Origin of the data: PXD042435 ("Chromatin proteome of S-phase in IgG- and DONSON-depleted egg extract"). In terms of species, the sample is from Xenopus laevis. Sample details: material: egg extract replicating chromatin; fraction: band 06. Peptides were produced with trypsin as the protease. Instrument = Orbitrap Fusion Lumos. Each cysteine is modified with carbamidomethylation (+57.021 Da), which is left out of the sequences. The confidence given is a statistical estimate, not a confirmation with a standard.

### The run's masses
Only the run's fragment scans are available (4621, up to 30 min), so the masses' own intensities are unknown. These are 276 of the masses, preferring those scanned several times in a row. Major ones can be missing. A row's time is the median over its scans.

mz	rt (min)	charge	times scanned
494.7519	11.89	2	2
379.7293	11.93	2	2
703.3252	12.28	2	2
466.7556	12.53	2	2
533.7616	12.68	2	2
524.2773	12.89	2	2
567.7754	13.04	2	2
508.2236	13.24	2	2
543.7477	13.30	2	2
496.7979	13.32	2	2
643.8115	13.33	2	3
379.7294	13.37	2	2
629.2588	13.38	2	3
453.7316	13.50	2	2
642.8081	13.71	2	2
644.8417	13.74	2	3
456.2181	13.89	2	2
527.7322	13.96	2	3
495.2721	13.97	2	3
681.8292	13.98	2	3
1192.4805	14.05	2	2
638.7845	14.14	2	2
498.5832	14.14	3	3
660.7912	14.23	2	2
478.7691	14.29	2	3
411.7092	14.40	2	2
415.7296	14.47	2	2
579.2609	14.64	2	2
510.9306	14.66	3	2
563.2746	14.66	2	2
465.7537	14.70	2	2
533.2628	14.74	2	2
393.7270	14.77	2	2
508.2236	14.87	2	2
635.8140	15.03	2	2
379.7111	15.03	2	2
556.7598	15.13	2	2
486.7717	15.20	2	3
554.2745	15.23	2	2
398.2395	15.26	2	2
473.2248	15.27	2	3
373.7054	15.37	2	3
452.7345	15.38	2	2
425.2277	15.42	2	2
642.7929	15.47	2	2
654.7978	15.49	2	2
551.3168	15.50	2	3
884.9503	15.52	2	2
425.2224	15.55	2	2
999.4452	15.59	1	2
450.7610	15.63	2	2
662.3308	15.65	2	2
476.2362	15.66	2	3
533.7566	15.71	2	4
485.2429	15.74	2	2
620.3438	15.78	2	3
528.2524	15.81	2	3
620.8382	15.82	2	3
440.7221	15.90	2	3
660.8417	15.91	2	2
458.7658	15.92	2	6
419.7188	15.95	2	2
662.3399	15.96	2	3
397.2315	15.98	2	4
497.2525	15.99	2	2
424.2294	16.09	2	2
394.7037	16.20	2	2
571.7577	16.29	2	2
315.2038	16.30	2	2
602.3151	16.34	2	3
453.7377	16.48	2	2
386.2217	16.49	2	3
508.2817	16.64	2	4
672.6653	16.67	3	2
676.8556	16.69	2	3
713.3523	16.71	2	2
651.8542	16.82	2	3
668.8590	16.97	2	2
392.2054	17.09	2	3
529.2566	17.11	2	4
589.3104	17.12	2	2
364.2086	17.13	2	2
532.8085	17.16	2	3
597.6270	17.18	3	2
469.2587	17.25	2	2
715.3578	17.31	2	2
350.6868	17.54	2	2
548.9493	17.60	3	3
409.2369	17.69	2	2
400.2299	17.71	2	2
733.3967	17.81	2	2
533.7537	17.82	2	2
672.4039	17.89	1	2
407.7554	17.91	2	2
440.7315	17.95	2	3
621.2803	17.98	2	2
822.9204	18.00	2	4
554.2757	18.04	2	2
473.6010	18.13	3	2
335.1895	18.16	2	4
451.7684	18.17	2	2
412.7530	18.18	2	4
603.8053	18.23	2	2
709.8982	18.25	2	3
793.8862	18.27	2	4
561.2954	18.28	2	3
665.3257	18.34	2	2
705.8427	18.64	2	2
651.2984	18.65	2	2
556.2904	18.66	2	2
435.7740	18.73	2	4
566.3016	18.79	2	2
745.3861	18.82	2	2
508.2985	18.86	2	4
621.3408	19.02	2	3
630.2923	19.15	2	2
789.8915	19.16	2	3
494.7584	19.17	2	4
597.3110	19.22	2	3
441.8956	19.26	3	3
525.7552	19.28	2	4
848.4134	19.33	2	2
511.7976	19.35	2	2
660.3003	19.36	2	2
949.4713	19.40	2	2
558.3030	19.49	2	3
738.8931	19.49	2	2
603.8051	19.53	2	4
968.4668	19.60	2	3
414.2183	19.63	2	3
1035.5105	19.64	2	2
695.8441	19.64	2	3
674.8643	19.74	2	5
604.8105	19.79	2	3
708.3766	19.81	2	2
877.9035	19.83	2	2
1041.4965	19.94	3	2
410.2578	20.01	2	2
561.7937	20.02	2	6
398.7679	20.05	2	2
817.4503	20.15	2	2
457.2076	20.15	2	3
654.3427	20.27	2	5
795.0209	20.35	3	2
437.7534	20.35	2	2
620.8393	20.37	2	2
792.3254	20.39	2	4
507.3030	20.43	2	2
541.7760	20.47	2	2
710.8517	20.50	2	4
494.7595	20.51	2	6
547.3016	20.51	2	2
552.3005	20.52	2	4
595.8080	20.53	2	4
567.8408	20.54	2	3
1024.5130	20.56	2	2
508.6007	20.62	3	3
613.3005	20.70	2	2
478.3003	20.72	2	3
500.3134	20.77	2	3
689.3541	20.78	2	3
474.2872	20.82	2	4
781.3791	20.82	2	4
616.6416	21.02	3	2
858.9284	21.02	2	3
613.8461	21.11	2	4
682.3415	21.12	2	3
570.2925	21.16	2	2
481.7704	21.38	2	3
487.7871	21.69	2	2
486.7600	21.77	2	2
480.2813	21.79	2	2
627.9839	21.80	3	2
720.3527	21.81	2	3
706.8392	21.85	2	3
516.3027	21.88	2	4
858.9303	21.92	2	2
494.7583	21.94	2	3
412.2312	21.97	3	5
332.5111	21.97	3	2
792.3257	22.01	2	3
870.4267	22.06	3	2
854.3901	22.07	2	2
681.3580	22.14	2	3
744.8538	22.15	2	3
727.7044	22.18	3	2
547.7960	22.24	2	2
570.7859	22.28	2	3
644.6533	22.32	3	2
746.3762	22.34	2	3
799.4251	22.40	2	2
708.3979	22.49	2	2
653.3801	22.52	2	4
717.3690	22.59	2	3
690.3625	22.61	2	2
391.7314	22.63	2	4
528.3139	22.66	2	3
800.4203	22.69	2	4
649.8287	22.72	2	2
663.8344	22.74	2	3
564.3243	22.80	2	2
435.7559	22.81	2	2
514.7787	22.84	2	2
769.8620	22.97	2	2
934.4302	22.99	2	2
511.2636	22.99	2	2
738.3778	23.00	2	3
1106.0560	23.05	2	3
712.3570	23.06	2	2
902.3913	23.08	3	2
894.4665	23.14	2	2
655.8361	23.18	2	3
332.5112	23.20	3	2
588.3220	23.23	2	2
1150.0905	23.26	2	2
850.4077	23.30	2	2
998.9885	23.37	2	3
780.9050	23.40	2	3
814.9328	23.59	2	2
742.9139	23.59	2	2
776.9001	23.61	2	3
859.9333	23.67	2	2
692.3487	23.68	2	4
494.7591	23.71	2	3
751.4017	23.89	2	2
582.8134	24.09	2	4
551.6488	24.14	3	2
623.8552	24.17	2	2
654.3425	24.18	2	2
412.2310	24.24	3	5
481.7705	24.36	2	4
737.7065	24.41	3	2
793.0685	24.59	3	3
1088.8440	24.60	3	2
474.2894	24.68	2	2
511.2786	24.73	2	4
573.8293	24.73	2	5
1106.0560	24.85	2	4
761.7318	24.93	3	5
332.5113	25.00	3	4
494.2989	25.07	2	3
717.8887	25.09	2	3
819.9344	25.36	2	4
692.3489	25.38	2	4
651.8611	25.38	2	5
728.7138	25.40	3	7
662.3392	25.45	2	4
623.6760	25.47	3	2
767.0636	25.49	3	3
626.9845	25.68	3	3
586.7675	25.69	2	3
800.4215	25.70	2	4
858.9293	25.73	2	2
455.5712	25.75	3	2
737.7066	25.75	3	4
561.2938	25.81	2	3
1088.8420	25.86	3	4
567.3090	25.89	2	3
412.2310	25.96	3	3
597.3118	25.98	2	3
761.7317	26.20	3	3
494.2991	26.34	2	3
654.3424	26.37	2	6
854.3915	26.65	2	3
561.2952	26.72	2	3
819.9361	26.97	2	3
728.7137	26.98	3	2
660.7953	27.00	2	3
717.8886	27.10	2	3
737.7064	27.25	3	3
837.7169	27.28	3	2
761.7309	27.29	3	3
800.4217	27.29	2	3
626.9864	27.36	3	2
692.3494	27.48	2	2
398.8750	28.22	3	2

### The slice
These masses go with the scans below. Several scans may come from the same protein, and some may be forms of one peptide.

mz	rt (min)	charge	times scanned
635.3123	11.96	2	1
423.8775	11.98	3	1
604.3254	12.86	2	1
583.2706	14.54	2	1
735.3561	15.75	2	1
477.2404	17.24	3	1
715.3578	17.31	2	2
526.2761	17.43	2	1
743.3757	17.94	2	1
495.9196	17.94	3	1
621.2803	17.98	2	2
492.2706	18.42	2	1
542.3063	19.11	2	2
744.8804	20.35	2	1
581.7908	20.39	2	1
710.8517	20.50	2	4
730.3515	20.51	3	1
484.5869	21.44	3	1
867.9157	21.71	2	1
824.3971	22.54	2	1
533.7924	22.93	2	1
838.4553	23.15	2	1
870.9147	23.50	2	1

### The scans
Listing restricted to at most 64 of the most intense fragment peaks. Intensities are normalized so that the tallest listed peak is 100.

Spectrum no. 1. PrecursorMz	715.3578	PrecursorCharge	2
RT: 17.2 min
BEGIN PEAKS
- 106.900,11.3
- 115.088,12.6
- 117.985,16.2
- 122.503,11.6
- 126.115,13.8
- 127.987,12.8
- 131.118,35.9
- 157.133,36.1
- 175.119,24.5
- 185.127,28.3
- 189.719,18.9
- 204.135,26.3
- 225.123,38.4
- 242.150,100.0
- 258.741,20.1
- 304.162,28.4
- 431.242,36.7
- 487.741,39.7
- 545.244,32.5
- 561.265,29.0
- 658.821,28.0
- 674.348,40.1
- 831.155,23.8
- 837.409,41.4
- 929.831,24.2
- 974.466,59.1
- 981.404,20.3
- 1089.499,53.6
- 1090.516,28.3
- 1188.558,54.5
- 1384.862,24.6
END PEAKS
Peaks accounted for: 175.119: y1 +R; 304.162: y2 +E; 561.265: y4 +QE; 674.348: y5 +I; 837.409: y6 +Y; 974.466: y7 +H; 487.741: y7(2+); 1089.499: y8 +D; 545.244: y8(2+); 1188.558: y9 +V; 658.821: y10(2+) +Q; 242.150: b2 +LQ; 225.123: b2-NH3
Best candidate: LQVDHYIQEER (99%)

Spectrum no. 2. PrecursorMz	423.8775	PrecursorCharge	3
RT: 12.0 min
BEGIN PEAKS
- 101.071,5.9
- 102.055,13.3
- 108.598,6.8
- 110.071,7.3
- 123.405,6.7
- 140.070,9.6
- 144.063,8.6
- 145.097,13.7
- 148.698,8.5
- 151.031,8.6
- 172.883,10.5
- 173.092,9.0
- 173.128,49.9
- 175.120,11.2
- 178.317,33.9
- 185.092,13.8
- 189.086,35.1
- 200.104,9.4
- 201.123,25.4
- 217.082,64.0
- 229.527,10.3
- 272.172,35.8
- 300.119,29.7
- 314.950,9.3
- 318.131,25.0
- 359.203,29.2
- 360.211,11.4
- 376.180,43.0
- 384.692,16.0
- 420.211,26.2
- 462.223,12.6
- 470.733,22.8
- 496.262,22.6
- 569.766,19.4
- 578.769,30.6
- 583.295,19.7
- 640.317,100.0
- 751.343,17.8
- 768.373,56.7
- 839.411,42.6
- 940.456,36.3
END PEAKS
Peaks accounted for: 175.120: y1 +R; 272.172: y2 +P; 359.203: y3 +S; 496.262: y4 +H; 583.295: y5 +S; 640.317: y6 +G; 768.373: y7 +Q; 384.692: y7(2+); 839.411: y8 +A; 420.211: y8(2+); 940.456: y9 +T; 470.733: y9(2+); 578.769: y11(2+) +SE; 201.123: b2 +IS; 751.343: y7-NH3; 376.180: y7-NH3(2+); 462.223: y9-NH3(2+); 569.766: y11-H2O(2+); 173.128: a2; 145.097: int(TA-CO); 173.092: int(TA); 185.092: int(SP); 189.086: int(SE-CO); 200.104: int(AQ); 217.082: int(SE); 300.119: int(SET-H2O); 318.131: int(SET); 101.071: imm. Q; 102.055: imm. E; 110.071: imm. H
Best candidate: ISETAQGSHSPR (99%)

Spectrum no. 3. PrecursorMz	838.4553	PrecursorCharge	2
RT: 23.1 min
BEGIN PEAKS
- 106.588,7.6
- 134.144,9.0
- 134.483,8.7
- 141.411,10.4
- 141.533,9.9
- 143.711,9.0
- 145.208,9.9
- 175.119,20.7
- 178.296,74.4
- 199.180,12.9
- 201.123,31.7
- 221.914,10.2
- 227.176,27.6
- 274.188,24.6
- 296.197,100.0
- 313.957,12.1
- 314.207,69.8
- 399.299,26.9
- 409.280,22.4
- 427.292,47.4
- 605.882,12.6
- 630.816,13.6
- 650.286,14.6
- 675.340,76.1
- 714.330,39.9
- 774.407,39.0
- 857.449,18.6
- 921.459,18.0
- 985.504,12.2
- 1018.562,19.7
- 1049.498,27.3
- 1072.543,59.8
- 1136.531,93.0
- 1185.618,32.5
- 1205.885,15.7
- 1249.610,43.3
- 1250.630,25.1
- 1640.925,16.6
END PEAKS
Peaks accounted for: 175.119: y1 +R; 274.188: y2 +V; 675.340: y6; 774.407: y7 +V; 1049.498: y9 +QM[+15.9949]; 1136.531: y10 +S; 1249.610: y11 +L; 201.123: b2 +LS; 314.207: b3 +L; 427.292: b4 +L; 857.449: y8-CH4SO; 985.504: y9-CH4SO; 1072.543: y10-CH4SO; 1185.618: y11-CH4SO; 296.197: b3-H2O; 409.280: b4-H2O; 399.299: a4; 199.180: int(LL-CO); 227.176: int(LL)
Best candidate: LSLLLSQM[+15.9949]VGSQEVR (99%)

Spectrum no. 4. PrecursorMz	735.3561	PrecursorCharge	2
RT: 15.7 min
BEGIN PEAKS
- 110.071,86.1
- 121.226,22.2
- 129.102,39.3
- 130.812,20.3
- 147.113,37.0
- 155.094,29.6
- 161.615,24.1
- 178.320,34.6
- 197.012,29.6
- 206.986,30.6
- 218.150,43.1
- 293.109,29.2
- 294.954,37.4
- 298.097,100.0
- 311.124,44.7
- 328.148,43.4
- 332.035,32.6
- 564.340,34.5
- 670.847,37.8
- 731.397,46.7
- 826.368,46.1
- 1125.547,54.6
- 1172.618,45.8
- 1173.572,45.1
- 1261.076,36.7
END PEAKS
Peaks accounted for: 147.113: y1 +K; 218.150: y2 +A; 731.397: y7; 1172.618: y11; 298.097: b2 +HC; 129.102: y1-H2O; 110.071: imm. H
Best candidate: HCVVQDSPESLAK (90%)

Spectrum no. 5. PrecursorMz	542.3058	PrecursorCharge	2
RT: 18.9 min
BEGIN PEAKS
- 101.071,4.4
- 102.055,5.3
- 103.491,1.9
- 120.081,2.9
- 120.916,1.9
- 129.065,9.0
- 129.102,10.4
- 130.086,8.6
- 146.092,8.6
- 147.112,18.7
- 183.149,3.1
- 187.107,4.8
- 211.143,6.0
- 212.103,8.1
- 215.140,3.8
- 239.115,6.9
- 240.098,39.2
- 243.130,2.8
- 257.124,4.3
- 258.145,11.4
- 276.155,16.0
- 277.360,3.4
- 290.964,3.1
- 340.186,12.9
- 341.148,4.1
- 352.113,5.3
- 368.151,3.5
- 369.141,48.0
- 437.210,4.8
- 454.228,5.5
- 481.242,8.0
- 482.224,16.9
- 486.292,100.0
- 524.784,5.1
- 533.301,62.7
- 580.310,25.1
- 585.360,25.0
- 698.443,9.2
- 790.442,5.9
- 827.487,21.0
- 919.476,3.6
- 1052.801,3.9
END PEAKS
Peaks accounted for: 147.112: y1 +K; 276.155: y2 +E; 486.292: y4 +PL; 585.360: y5 +V; 698.443: y6 +L; 827.487: y7 +E; 257.124: b2 +QQ; 129.102: y1-H2O; 130.086: y1-NH3; 258.145: y2-H2O; 239.115: b2-H2O; 240.098: b2-NH3; 369.141: b3-NH3; 481.242: b4-H2O; 482.224: b4-NH3; 580.310: b5-H2O; 790.442: b7-H2O; 101.071: a1; 533.301: parent-H2O(2+); 183.149: int(PL-CO); 211.143: int(PL); 340.186: int(PLE); 102.055: imm. E
Best candidate: QQELVPLEK (99%)

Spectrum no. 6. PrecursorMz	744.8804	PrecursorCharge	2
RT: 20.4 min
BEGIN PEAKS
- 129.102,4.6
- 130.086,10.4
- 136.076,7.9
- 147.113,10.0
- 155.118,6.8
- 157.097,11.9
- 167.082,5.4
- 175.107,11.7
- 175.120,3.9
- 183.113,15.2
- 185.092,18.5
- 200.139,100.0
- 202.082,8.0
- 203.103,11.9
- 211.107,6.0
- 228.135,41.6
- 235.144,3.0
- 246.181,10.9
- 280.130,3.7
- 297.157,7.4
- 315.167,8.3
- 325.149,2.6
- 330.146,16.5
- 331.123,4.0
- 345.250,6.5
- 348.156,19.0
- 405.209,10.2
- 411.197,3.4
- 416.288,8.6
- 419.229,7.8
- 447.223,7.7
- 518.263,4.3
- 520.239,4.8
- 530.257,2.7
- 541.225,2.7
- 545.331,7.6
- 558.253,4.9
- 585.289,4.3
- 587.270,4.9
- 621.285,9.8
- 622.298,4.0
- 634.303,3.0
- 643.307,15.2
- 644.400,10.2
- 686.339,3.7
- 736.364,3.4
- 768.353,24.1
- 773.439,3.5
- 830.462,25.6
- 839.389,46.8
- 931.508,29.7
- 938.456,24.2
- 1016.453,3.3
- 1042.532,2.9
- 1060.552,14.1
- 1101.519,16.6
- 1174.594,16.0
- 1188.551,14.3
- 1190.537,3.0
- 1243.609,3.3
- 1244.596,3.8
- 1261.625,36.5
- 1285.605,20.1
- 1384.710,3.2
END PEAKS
Peaks accounted for: 147.113: y1 +K; 246.181: y2 +V; 345.250: y3 +V; 416.288: y4 +A; 545.331: y5 +E; 644.400: y6 +V; 773.439: y7 +E; 830.462: y8 +G; 931.508: y9 +T; 1060.552: y10 +E; 1174.594: y11 +N; 1261.625: y12 +S; 228.135: b2 +NL; 315.167: b3 +S; 558.253: b5 +NE; 129.102: y1-H2O; 130.086: y1-NH3; 1042.532: y10-H2O; 1243.609: y12-H2O; 1244.596: y12-NH3; 211.107: b2-NH3; 297.157: b3-H2O; 411.197: b4-H2O; 541.225: b5-NH3; 200.139: a2; 530.257: a5; 736.364: parent-NH3(2+); 202.082: int(SN); 331.123: int(SNE)
Best candidate: NLSNETGEVEAVVK (99%)

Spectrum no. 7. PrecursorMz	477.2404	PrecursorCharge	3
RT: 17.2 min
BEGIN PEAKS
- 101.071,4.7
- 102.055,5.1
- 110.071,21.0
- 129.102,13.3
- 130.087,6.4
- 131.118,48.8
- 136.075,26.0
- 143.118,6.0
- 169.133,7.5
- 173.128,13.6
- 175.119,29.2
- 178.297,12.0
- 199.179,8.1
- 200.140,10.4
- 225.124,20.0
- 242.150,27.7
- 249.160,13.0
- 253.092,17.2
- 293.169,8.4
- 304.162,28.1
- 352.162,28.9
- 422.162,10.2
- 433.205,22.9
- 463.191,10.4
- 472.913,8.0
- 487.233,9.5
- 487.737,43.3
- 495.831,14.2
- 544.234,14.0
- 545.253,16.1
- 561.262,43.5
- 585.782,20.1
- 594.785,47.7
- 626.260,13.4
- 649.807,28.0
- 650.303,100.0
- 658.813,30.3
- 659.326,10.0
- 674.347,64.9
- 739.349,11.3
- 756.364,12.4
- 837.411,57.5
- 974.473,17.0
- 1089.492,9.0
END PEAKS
The same neutral mass as scan 1, in a different charge state and at about the same time. Recurring here: scan 1's y4, y5, y6, y7, y7(2+), y8, y8(2+) and y10(2+).
Peaks accounted for: 175.119: y1 +R; 304.162: y2 +E; 433.205: y3 +E; 561.262: y4 +Q; 674.347: y5 +I; 837.411: y6 +Y; 974.473: y7 +H; 487.737: y7(2+); 1089.492: y8 +D; 545.253: y8(2+); 594.785: y9(2+) +V; 658.813: y10(2+) +Q; 242.150: b2 +LQ; 756.364: b6; 544.234: y4-NH3; 585.782: y9-H2O(2+); 649.807: y10-H2O(2+); 650.303: y10-NH3(2+); 225.124: b2-NH3; 739.349: b6-NH3; 253.092: int(DH); 352.162: int(VDH); 101.071: imm. Q; 102.055: imm. E; 110.071: imm. H; 136.075: imm. Y
Best candidate: LQVDHYIQEER (99%)

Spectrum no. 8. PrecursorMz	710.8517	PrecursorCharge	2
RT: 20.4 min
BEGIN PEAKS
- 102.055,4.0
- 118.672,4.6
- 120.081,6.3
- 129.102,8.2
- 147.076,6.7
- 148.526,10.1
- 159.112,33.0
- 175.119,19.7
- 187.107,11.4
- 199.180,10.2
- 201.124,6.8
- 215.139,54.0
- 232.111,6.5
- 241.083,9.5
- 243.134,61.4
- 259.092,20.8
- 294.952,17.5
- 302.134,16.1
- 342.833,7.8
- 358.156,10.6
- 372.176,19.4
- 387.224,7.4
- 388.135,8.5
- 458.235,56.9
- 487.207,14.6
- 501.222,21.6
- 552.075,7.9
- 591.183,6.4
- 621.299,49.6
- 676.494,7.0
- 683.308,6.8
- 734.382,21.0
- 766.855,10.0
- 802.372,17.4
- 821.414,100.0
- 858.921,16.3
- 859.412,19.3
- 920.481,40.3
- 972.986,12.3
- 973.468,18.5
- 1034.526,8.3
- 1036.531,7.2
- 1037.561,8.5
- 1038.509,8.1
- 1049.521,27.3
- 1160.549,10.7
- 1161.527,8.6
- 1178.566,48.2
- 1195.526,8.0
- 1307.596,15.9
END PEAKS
Peaks accounted for: 175.119: y1 +R; 458.235: y4 +GPE; 621.299: y5 +Y; 734.382: y6 +L; 821.414: y7 +S; 920.481: y8 +V; 1049.521: y9 +E; 1178.566: y10 +E; 243.134: b2 +IE; 372.176: b3 +E; 501.222: b4 +E; 1160.549: y10-H2O; 215.139: a2; 159.112: int(VS-CO); 187.107: int(VS); 201.124: int(SL); 241.083: int(EE-H2O); 259.092: int(EE); 388.135: int(EEE); 102.055: imm. E
Best candidate: IEEEVSLYGPER (99%)

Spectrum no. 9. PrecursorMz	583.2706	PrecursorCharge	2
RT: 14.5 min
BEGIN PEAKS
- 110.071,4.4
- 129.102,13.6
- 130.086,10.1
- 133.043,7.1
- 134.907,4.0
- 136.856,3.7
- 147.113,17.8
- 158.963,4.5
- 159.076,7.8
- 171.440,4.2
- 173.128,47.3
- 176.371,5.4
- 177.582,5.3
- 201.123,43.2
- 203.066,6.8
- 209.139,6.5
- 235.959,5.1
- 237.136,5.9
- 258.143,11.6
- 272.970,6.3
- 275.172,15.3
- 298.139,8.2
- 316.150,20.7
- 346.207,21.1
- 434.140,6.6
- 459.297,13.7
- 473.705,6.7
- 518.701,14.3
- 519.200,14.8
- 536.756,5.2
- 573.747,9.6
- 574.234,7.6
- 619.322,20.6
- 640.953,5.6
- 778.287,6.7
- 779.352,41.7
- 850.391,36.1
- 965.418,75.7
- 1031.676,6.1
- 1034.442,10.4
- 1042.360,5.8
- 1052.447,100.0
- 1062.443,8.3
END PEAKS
Peaks accounted for: 147.113: y1 +K; 275.172: y2 +Q; 346.207: y3 +A; 459.297: y4 +L; 619.322: y5 +C; 779.352: y6 +C; 850.391: y7 +A; 965.418: y8 +D; 1052.447: y9 +S; 201.123: b2 +IS; 316.150: b3 +D; 129.102: y1-H2O; 130.086: y1-NH3; 258.143: y2-NH3; 1034.442: y9-H2O; 298.139: b3-H2O; 173.128: a2; 203.066: int(SD); 133.043: imm. C(cam)
Best candidate: ISDACCLAQK (99%)

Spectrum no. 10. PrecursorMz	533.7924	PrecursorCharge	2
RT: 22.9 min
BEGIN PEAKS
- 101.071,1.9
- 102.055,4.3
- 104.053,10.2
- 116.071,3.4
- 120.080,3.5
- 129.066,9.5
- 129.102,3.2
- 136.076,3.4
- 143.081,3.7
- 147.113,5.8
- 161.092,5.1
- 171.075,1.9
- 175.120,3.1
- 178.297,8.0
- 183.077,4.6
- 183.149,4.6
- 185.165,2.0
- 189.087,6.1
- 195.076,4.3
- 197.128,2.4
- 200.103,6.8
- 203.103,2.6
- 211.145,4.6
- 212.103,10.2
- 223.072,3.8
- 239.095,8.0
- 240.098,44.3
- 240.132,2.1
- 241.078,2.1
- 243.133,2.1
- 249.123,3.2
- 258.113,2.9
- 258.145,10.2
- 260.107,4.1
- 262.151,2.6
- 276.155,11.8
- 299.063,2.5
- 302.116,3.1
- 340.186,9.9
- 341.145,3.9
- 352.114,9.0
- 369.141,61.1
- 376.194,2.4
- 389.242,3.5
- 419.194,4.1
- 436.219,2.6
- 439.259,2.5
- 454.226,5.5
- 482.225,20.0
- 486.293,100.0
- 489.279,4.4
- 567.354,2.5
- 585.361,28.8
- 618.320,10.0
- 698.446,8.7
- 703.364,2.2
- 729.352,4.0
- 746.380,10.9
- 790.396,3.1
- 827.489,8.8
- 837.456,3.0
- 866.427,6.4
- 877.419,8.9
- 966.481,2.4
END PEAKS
Relative to scan 5, this peptide measures about 17.03 Da lighter. The peaks in common include that scan's y1, y2, y4, y5, y6 and y7. Moved by the same mass: that scan's b2 to 240.098.
Peaks accounted for: 147.113: y1 +K; 276.155: y2 +E; 389.242: y3 +L; 486.293: y4 +P; 585.361: y5 +V; 698.446: y6 +L; 827.489: y7 +E; 240.098: b2 +[-17.0265]-QQ; 369.141: b3 +E; 482.225: b4 +L; 129.102: y1-H2O; 258.145: y2-H2O; 567.354: y5-H2O; 223.072: b2-NH3; 352.114: b3-NH3; 212.103: a2; 341.145: a3; 454.226: a4; 183.149: int(PL-CO); 197.128: int(VP); 211.145: int(PL); 243.133: int(EL); 340.186: int(PLE); 439.259: int(ELVP); 101.071: imm. Q; 102.055: imm. E
Best candidate: [-17.0265]-QQELVPLEK (99%)

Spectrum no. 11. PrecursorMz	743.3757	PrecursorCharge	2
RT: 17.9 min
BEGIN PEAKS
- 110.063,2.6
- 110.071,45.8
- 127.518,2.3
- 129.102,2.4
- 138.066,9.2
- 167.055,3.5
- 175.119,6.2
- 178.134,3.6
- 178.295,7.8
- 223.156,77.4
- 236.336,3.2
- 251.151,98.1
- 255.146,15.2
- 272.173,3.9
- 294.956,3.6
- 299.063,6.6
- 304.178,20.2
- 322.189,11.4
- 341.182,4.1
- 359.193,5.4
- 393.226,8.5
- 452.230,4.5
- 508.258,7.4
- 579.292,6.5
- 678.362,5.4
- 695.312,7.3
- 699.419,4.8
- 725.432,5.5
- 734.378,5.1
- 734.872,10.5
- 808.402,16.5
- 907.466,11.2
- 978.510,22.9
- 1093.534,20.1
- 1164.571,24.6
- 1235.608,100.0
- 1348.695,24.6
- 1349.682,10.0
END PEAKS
Peaks accounted for: 175.119: y1 +R; 452.230: y3 +NY; 695.312: y5 +NE; 808.402: y6 +I; 907.466: y7 +V; 978.510: y8 +A; 1093.534: y9 +D; 1164.571: y10 +A; 1235.608: y11 +A; 1348.695: y12 +L; 251.151: b2 +HL; 322.189: b3 +A; 393.226: b4 +A; 508.258: b5 +D; 579.292: b6 +A; 678.362: b7 +V; 304.178: b3-H2O; 223.156: a2; 734.378: parent-H2O(2+); 734.872: parent-NH3(2+); 110.071: imm. H
Best candidate: HLAADAVINENYR (99%)

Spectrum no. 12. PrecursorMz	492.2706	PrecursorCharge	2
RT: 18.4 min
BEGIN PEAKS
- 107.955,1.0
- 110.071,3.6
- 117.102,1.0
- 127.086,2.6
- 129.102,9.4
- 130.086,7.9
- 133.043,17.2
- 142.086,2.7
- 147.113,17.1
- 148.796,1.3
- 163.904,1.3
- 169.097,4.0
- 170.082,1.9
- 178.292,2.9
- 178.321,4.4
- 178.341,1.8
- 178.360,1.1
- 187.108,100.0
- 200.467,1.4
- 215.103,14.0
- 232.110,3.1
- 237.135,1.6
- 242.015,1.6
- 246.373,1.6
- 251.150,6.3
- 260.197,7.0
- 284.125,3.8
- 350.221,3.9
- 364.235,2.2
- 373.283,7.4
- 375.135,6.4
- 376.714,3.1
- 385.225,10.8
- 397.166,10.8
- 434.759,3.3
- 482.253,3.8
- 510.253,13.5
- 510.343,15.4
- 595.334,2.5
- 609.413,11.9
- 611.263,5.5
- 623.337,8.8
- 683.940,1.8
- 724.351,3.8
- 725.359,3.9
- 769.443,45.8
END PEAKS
Peaks accounted for: 147.113: y1 +K; 260.197: y2 +L; 373.283: y3 +L; 510.343: y4 +H; 609.413: y5 +V; 769.443: y6 +C; 385.225: y6(2+); 434.759: y7(2+) +V; 215.103: b2 +DV; 375.135: b3 +C; 611.263: b5 +VH; 724.351: b6 +L; 129.102: y1-H2O; 130.086: y1-NH3; 376.714: y6-NH3(2+); 187.108: a2; 237.135: int(VH); 251.150: int(HL); 350.221: int(VHL); 364.235: int(HLL); 397.166: int(CVH); 510.253: int(CVHL); 110.071: imm. H; 133.043: imm. C(cam)
Best candidate: DVCVHLLK (99%)

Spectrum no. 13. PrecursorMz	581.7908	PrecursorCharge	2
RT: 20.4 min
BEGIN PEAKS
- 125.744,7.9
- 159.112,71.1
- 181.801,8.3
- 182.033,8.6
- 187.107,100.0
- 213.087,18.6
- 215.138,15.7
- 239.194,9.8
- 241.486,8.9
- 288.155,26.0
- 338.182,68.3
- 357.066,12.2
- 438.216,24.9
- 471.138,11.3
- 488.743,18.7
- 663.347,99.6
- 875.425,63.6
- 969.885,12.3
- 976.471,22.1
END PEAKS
Peaks accounted for: 338.182: y2 +YR; 663.347: y5 +PLD; 875.425: y7 +PD; 438.216: y7(2+); 976.471: y8 +T; 488.743: y8(2+); 187.107: b2 +SV; 288.155: b3 +T; 159.112: a2; 213.087: int(PD)
Best candidate: SVTPDPLDYR (80%); or something unlisted (20%)

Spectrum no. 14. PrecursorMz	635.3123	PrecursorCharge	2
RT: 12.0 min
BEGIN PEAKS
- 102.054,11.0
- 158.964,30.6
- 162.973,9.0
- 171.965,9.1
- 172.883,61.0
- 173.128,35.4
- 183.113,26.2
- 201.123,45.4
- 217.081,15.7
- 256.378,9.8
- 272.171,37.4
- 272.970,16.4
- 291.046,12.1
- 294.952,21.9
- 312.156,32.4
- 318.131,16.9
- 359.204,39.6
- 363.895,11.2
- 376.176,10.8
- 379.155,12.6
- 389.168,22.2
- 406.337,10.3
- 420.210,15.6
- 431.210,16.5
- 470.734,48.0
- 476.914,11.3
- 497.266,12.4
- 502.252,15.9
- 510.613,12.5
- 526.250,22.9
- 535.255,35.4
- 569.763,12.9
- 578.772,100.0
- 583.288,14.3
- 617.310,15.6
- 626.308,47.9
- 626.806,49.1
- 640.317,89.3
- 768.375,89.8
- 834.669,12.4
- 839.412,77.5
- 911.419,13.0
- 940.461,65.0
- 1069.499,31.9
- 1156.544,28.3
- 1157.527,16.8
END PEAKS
The same neutral mass as scan 2, in a different charge state and at about the same time. The peaks in common include that scan's y3, y6, y7, y8, y8(2+), y9, y9(2+) and y11(2+).
Peaks accounted for: 272.171: y2 +PR; 359.204: y3 +S; 640.317: y6 +GSH; 768.375: y7 +Q; 839.412: y8 +A; 420.210: y8(2+); 940.461: y9 +T; 470.734: y9(2+); 1069.499: y10 +E; 535.255: y10(2+); 1156.544: y11 +S; 578.772: y11(2+); 201.123: b2 +IS; 431.210: b4 +ET; 502.252: b5 +A; 911.419: b9; 376.176: y7-NH3(2+); 526.250: y10-H2O(2+); 569.763: y11-H2O(2+); 183.113: b2-H2O; 312.156: b3-H2O; 173.128: a2; 626.308: parent-H2O(2+); 626.806: parent-NH3(2+); 217.081: int(SE); 318.131: int(SET); 389.168: int(SETA); 102.054: imm. E
Best candidate: ISETAQGSHSPR (99%)

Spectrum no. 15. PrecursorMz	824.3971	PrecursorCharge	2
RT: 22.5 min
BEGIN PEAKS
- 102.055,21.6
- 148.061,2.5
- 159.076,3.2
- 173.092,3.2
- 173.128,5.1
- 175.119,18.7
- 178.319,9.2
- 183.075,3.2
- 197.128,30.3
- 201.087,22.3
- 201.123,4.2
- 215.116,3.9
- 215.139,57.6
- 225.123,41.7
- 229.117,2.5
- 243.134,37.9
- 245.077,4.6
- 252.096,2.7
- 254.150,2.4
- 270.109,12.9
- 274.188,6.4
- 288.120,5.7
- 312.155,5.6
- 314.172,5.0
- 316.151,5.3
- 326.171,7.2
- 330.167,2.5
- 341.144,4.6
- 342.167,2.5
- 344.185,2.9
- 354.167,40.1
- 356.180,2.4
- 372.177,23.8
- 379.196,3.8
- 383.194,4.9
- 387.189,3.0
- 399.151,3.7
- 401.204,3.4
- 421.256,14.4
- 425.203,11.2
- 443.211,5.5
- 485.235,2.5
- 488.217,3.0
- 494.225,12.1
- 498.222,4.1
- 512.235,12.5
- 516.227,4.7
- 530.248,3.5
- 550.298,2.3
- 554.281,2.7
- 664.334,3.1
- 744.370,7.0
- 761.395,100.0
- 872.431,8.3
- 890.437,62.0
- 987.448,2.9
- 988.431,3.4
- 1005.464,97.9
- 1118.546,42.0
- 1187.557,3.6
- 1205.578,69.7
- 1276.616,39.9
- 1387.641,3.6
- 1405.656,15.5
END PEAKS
Peaks accounted for: 175.119: y1 +R; 274.188: y2 +V; 421.256: y3 +F; 550.298: y4 +E; 761.395: y6 +PN; 890.437: y7 +E; 1005.464: y8 +D; 1118.546: y9 +L; 1205.578: y10 +S; 1276.616: y11 +A; 1405.656: y12 +E; 243.134: b2 +EL; 372.177: b3 +E; 443.211: b4 +A; 530.248: b5 +S; 744.370: y6-NH3; 872.431: y7-H2O; 987.448: y8-H2O; 988.431: y8-NH3; 494.225: y8-H2O(2+); 1387.641: y12-H2O; 225.123: b2-H2O; 354.167: b3-H2O; 425.203: b4-H2O; 512.235: b5-H2O; 102.055: a1; 215.139: a2; 344.185: a3; 159.076: int(AS); 173.092: int(EA-CO); 173.128: int(SL-CO); 183.075: int(EA-H2O); 201.087: int(EA); 201.123: int(SL); 229.117: int(LD); 245.077: int(DE); 270.109: int(EAS-H2O); 288.120: int(EAS); 314.172: int(LEA); 316.151: int(SLD); 341.144: int(EPN); 387.189: int(ASLD); 401.204: int(LEAS); 488.217: int(PNEF)
Best candidate: ELEASLDEPNEFVR (99%)

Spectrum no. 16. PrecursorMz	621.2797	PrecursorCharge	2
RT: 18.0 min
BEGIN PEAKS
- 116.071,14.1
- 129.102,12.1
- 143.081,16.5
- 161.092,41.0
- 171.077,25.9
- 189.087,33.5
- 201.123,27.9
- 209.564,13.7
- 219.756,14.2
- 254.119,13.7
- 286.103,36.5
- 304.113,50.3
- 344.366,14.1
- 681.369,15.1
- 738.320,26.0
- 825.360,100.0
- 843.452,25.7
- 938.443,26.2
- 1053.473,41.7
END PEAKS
Peaks accounted for: 825.360: y7; 938.443: y8 +I; 1053.473: y9 +D; 189.087: b2 +ST; 304.113: b3 +D; 129.102: y1-H2O; 171.077: b2-H2O; 286.103: b3-H2O; 161.092: a2; 201.123: int(IS)
Best candidate: STDISEEFADK (90%)

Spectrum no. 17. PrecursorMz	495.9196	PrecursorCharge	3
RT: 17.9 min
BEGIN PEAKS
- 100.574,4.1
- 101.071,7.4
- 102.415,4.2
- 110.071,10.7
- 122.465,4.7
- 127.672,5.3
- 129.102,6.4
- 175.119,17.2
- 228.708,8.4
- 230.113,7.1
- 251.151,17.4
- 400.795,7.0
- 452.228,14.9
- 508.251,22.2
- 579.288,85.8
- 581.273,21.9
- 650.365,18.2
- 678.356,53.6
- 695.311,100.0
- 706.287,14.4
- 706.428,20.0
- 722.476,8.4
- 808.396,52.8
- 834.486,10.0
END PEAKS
Same neutral mass as scan 11, at another charge and at about the same time. Recurring here: that scan's b2, b5, b6, b7, y1, y3, y5 and y6.
Peaks accounted for: 175.119: y1 +R; 452.228: y3 +NY; 581.273: y4 +E; 695.311: y5 +N; 808.396: y6 +I; 251.151: b2 +HL; 508.251: b5 +AAD; 579.288: b6 +A; 678.356: b7 +V; 650.365: a7; 110.071: imm. H
Best candidate: HLAADAVINENYR (99%)

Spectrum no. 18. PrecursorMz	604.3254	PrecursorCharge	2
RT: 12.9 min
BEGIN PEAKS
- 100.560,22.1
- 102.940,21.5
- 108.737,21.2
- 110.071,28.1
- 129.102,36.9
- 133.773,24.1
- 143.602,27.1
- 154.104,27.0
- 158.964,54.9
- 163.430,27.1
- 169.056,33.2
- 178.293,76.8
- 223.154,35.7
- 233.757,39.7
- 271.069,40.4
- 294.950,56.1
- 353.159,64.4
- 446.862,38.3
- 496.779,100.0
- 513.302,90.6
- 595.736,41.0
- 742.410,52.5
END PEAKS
Peaks accounted for: 513.302: y5; 742.410: y7 +TQ; 496.779: y9(2+) +HI; 353.159: b3 +SQH; 129.102: y1-H2O; 110.071: imm. H
Best candidate: SQHITQPPTAK (90%)

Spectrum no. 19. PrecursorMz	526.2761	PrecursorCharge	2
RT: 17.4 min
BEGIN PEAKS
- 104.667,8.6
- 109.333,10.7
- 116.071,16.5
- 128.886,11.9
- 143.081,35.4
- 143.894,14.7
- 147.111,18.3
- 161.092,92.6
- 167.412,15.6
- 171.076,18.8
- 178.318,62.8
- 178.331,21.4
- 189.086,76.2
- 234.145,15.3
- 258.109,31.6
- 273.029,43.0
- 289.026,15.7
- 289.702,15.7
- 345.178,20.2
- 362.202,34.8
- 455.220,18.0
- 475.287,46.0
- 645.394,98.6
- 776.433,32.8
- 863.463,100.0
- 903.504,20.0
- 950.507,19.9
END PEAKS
Peaks accounted for: 147.111: y1 +K; 234.145: y2 +S; 362.202: y3 +Q; 475.287: y4 +L; 645.394: y6 +GL; 776.433: y7 +M; 863.463: y8 +S; 189.086: b2 +TS; 345.178: y3-NH3; 171.076: b2-H2O; 258.109: b3-H2O; 161.092: a2
Best candidate: TSSMGLLQSK (99%)

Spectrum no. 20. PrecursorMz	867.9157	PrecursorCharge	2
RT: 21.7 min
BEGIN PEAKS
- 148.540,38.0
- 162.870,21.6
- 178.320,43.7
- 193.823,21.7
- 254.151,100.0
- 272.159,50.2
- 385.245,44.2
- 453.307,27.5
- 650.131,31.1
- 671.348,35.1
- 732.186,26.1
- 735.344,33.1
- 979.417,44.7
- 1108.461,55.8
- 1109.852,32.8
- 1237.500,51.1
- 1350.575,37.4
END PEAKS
Peaks accounted for: 735.344: y6; 979.417: y8 +ED; 1108.461: y9 +E; 1237.500: y10 +E; 1350.575: y11 +L; 272.159: b3 +ASL; 385.245: b4 +L; 671.348: y6-CH4SO; 254.151: b3-H2O
Best candidate: ASLLLEEEDGEM[+15.9949]INR (90%)

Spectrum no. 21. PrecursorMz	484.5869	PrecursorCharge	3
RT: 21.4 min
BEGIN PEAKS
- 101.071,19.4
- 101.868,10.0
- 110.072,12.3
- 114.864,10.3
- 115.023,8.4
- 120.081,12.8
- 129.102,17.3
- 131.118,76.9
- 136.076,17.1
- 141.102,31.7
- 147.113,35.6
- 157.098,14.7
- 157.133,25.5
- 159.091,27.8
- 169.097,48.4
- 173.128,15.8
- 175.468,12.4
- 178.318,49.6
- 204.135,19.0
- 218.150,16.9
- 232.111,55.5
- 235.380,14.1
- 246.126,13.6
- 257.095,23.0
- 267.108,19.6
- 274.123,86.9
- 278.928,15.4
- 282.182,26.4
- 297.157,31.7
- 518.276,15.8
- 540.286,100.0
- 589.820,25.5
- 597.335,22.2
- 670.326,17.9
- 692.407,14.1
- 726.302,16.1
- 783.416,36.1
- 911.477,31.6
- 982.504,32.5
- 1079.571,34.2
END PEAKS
Peaks accounted for: 147.113: y1 +K; 218.150: y2 +A; 597.335: y5 +IHE; 783.416: y6 +W; 911.477: y7 +Q; 982.504: y8 +A; 1079.571: y9 +P; 540.286: y9(2+); 589.820: y10(2+) +V; 274.123: b2 +LC; 129.102: y1-H2O; 246.126: a2; 141.102: int(PA-CO); 169.097: int(PA); 267.108: int(HE); 297.157: int(PAQ); 101.071: imm. Q; 110.072: imm. H; 159.091: imm. W
Best candidate: LCVPAQWIHEAK (99%)

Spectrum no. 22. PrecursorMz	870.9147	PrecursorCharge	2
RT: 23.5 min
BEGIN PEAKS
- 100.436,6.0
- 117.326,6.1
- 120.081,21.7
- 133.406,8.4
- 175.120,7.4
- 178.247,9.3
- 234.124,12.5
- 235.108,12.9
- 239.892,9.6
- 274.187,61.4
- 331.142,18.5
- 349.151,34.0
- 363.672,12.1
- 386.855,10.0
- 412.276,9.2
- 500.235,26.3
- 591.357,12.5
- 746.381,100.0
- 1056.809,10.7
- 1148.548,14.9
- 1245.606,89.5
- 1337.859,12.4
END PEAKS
Peaks accounted for: 175.120: y1 +R; 274.187: y2 +V; 746.381: y6; 1148.548: y10; 1245.606: y11 +P; 235.108: b2 +FS; 349.151: b3 +N; 331.142: b3-H2O; 500.235: int(PSSLD); 120.081: imm. F
Best candidate: FSNFPSSLDPYPDVR (99%)

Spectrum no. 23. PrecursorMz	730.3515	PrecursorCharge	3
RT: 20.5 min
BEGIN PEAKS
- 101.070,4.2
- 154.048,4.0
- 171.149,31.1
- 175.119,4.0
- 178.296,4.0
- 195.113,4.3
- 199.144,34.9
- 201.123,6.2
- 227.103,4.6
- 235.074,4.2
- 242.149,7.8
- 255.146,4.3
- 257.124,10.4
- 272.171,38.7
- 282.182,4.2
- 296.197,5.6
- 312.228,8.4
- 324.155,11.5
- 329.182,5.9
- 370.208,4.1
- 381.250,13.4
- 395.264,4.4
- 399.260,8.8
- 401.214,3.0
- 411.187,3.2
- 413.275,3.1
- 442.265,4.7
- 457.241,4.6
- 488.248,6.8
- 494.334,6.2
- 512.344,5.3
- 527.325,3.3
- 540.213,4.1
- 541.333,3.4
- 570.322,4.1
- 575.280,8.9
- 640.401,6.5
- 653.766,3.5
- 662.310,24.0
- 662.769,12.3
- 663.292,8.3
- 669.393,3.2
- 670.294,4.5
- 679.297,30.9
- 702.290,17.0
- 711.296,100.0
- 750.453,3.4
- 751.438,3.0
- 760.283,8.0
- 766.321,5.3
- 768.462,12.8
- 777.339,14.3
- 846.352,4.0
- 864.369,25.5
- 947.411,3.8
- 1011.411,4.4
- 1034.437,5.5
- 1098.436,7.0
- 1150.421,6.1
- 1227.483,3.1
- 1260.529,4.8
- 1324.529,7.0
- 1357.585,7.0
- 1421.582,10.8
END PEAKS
Peaks accounted for: 175.119: y1 +R; 272.171: y2 +P; 401.214: y3 +E; 488.248: y4 +S; 575.280: y5 +S; 662.310: y6 +S; 777.339: y7 +D; 864.369: y8 +S; 1011.411: y9 +M[+15.9949]; 1098.436: y10 +S; 1227.483: y11 +E; 1324.529: y12 +P; 662.769: y12(2+); 1421.582: y13 +P; 711.296: y13(2+); 199.144: b2 +VV; 312.228: b3 +L; 399.260: b4 +S; 512.344: b5 +L; 640.401: b6 +Q; 768.462: b7 +Q; 255.146: y2-NH3; 846.352: y8-H2O; 947.411: y9-CH4SO; 1034.437: y10-CH4SO; 1260.529: y12-CH4SO; 653.766: y12-H2O(2+); 1357.585: y13-CH4SO; 679.297: y13-CH4SO(2+); 702.290: y13-H2O(2+); 766.321: y14-H2O(2+); 381.250: b4-H2O; 494.334: b5-H2O; 750.453: b7-H2O; 751.438: b7-NH3; 171.149: a2; 195.113: int(PP); 201.123: int(LS); 227.103: int(PE); 235.074: int(SM[+15.9949]); 242.149: int(LQ); 257.124: int(QQ); 324.155: int(PPE); 329.182: int(SLQ); 370.208: int(LQQ); 411.187: int(PPES); 413.275: int(VLSL); 442.265: int(LSLQ); 457.241: int(SLQQ); 101.070: imm. Q
Best candidate: VVLSLQQPPESM[+15.9949]SDSSSEPR (99%)

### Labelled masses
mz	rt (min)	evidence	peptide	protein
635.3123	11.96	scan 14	ISETAQGSHSPR	nup98l.L
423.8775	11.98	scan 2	ISETAQGSHSPR	nup98l.L
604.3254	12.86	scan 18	SQHITQPPTAK	zhx3.S
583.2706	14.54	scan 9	ISDACCLAQK	nup98l.L
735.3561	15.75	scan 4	HCVVQDSPESLAK	nup98l.L
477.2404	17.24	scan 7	LQVDHYIQEER	nup98l.L
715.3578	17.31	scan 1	LQVDHYIQEER	nup98l.L
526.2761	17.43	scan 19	TSSMGLLQSK	nup98l.L
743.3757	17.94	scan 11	HLAADAVINENYR	nup98l.L
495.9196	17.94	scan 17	HLAADAVINENYR	nup98l.L
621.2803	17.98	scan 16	STDISEEFADK	zhx3.S
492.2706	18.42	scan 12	DVCVHLLK	nup98l.L
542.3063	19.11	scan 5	QQELVPLEK	nup98l.L
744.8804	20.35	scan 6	NLSNETGEVEAVVK	nup98l.L
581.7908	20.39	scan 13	SVTPDPLDYR (uncertain)	nup98l.L, if the peptide is right
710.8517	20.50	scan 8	IEEEVSLYGPER	nup98l.L
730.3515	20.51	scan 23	VVLSLQQPPESM[+15.9949]SDSSSEPR	nup98l.L
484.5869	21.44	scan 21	LCVPAQWIHEAK	nup98l.L
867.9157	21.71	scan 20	ASLLLEEEDGEM[+15.9949]INR	nup98l.L
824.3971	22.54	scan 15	ELEASLDEPNEFVR	nup98l.L
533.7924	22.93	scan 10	[-17.0265]-QQELVPLEK	nup98l.L
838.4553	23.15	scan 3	LSLLLSQM[+15.9949]VGSQEVR	nup98l.L
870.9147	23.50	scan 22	FSNFPSSLDPYPDVR	nup98l.L

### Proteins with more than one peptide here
- Scans 1, 2, 3, 4, 5, 6, 7, 8, 9, 10, 11, 12, 14, 15, 17, 19, 20, 21, 22 and 23: 16 peptides of Nuclear pore complex protein Nup98-Nup96 (nup98l.L, A0A8J1MAR3). These scans cover residues 980-1009, 1022-1031, 1040-1051, 1091-1099, 1230-1243, 1261-1274, 1294-1305, 1319-1328, 1334-1348, 1361-1371, 1468-1475, 1567-1579, 1587-1598, 1631-1643 and 1735-1754 of its 1793 residues. Scan 13 may belong here too.
- Scans 16 and 18: 2 peptides of Zinc fingers and homeoboxes 3 S homeolog isoform X1 (zhx3.S, A0A8J0TYS6). These scans cover residues 23-33 and 280-290 of its 933 residues.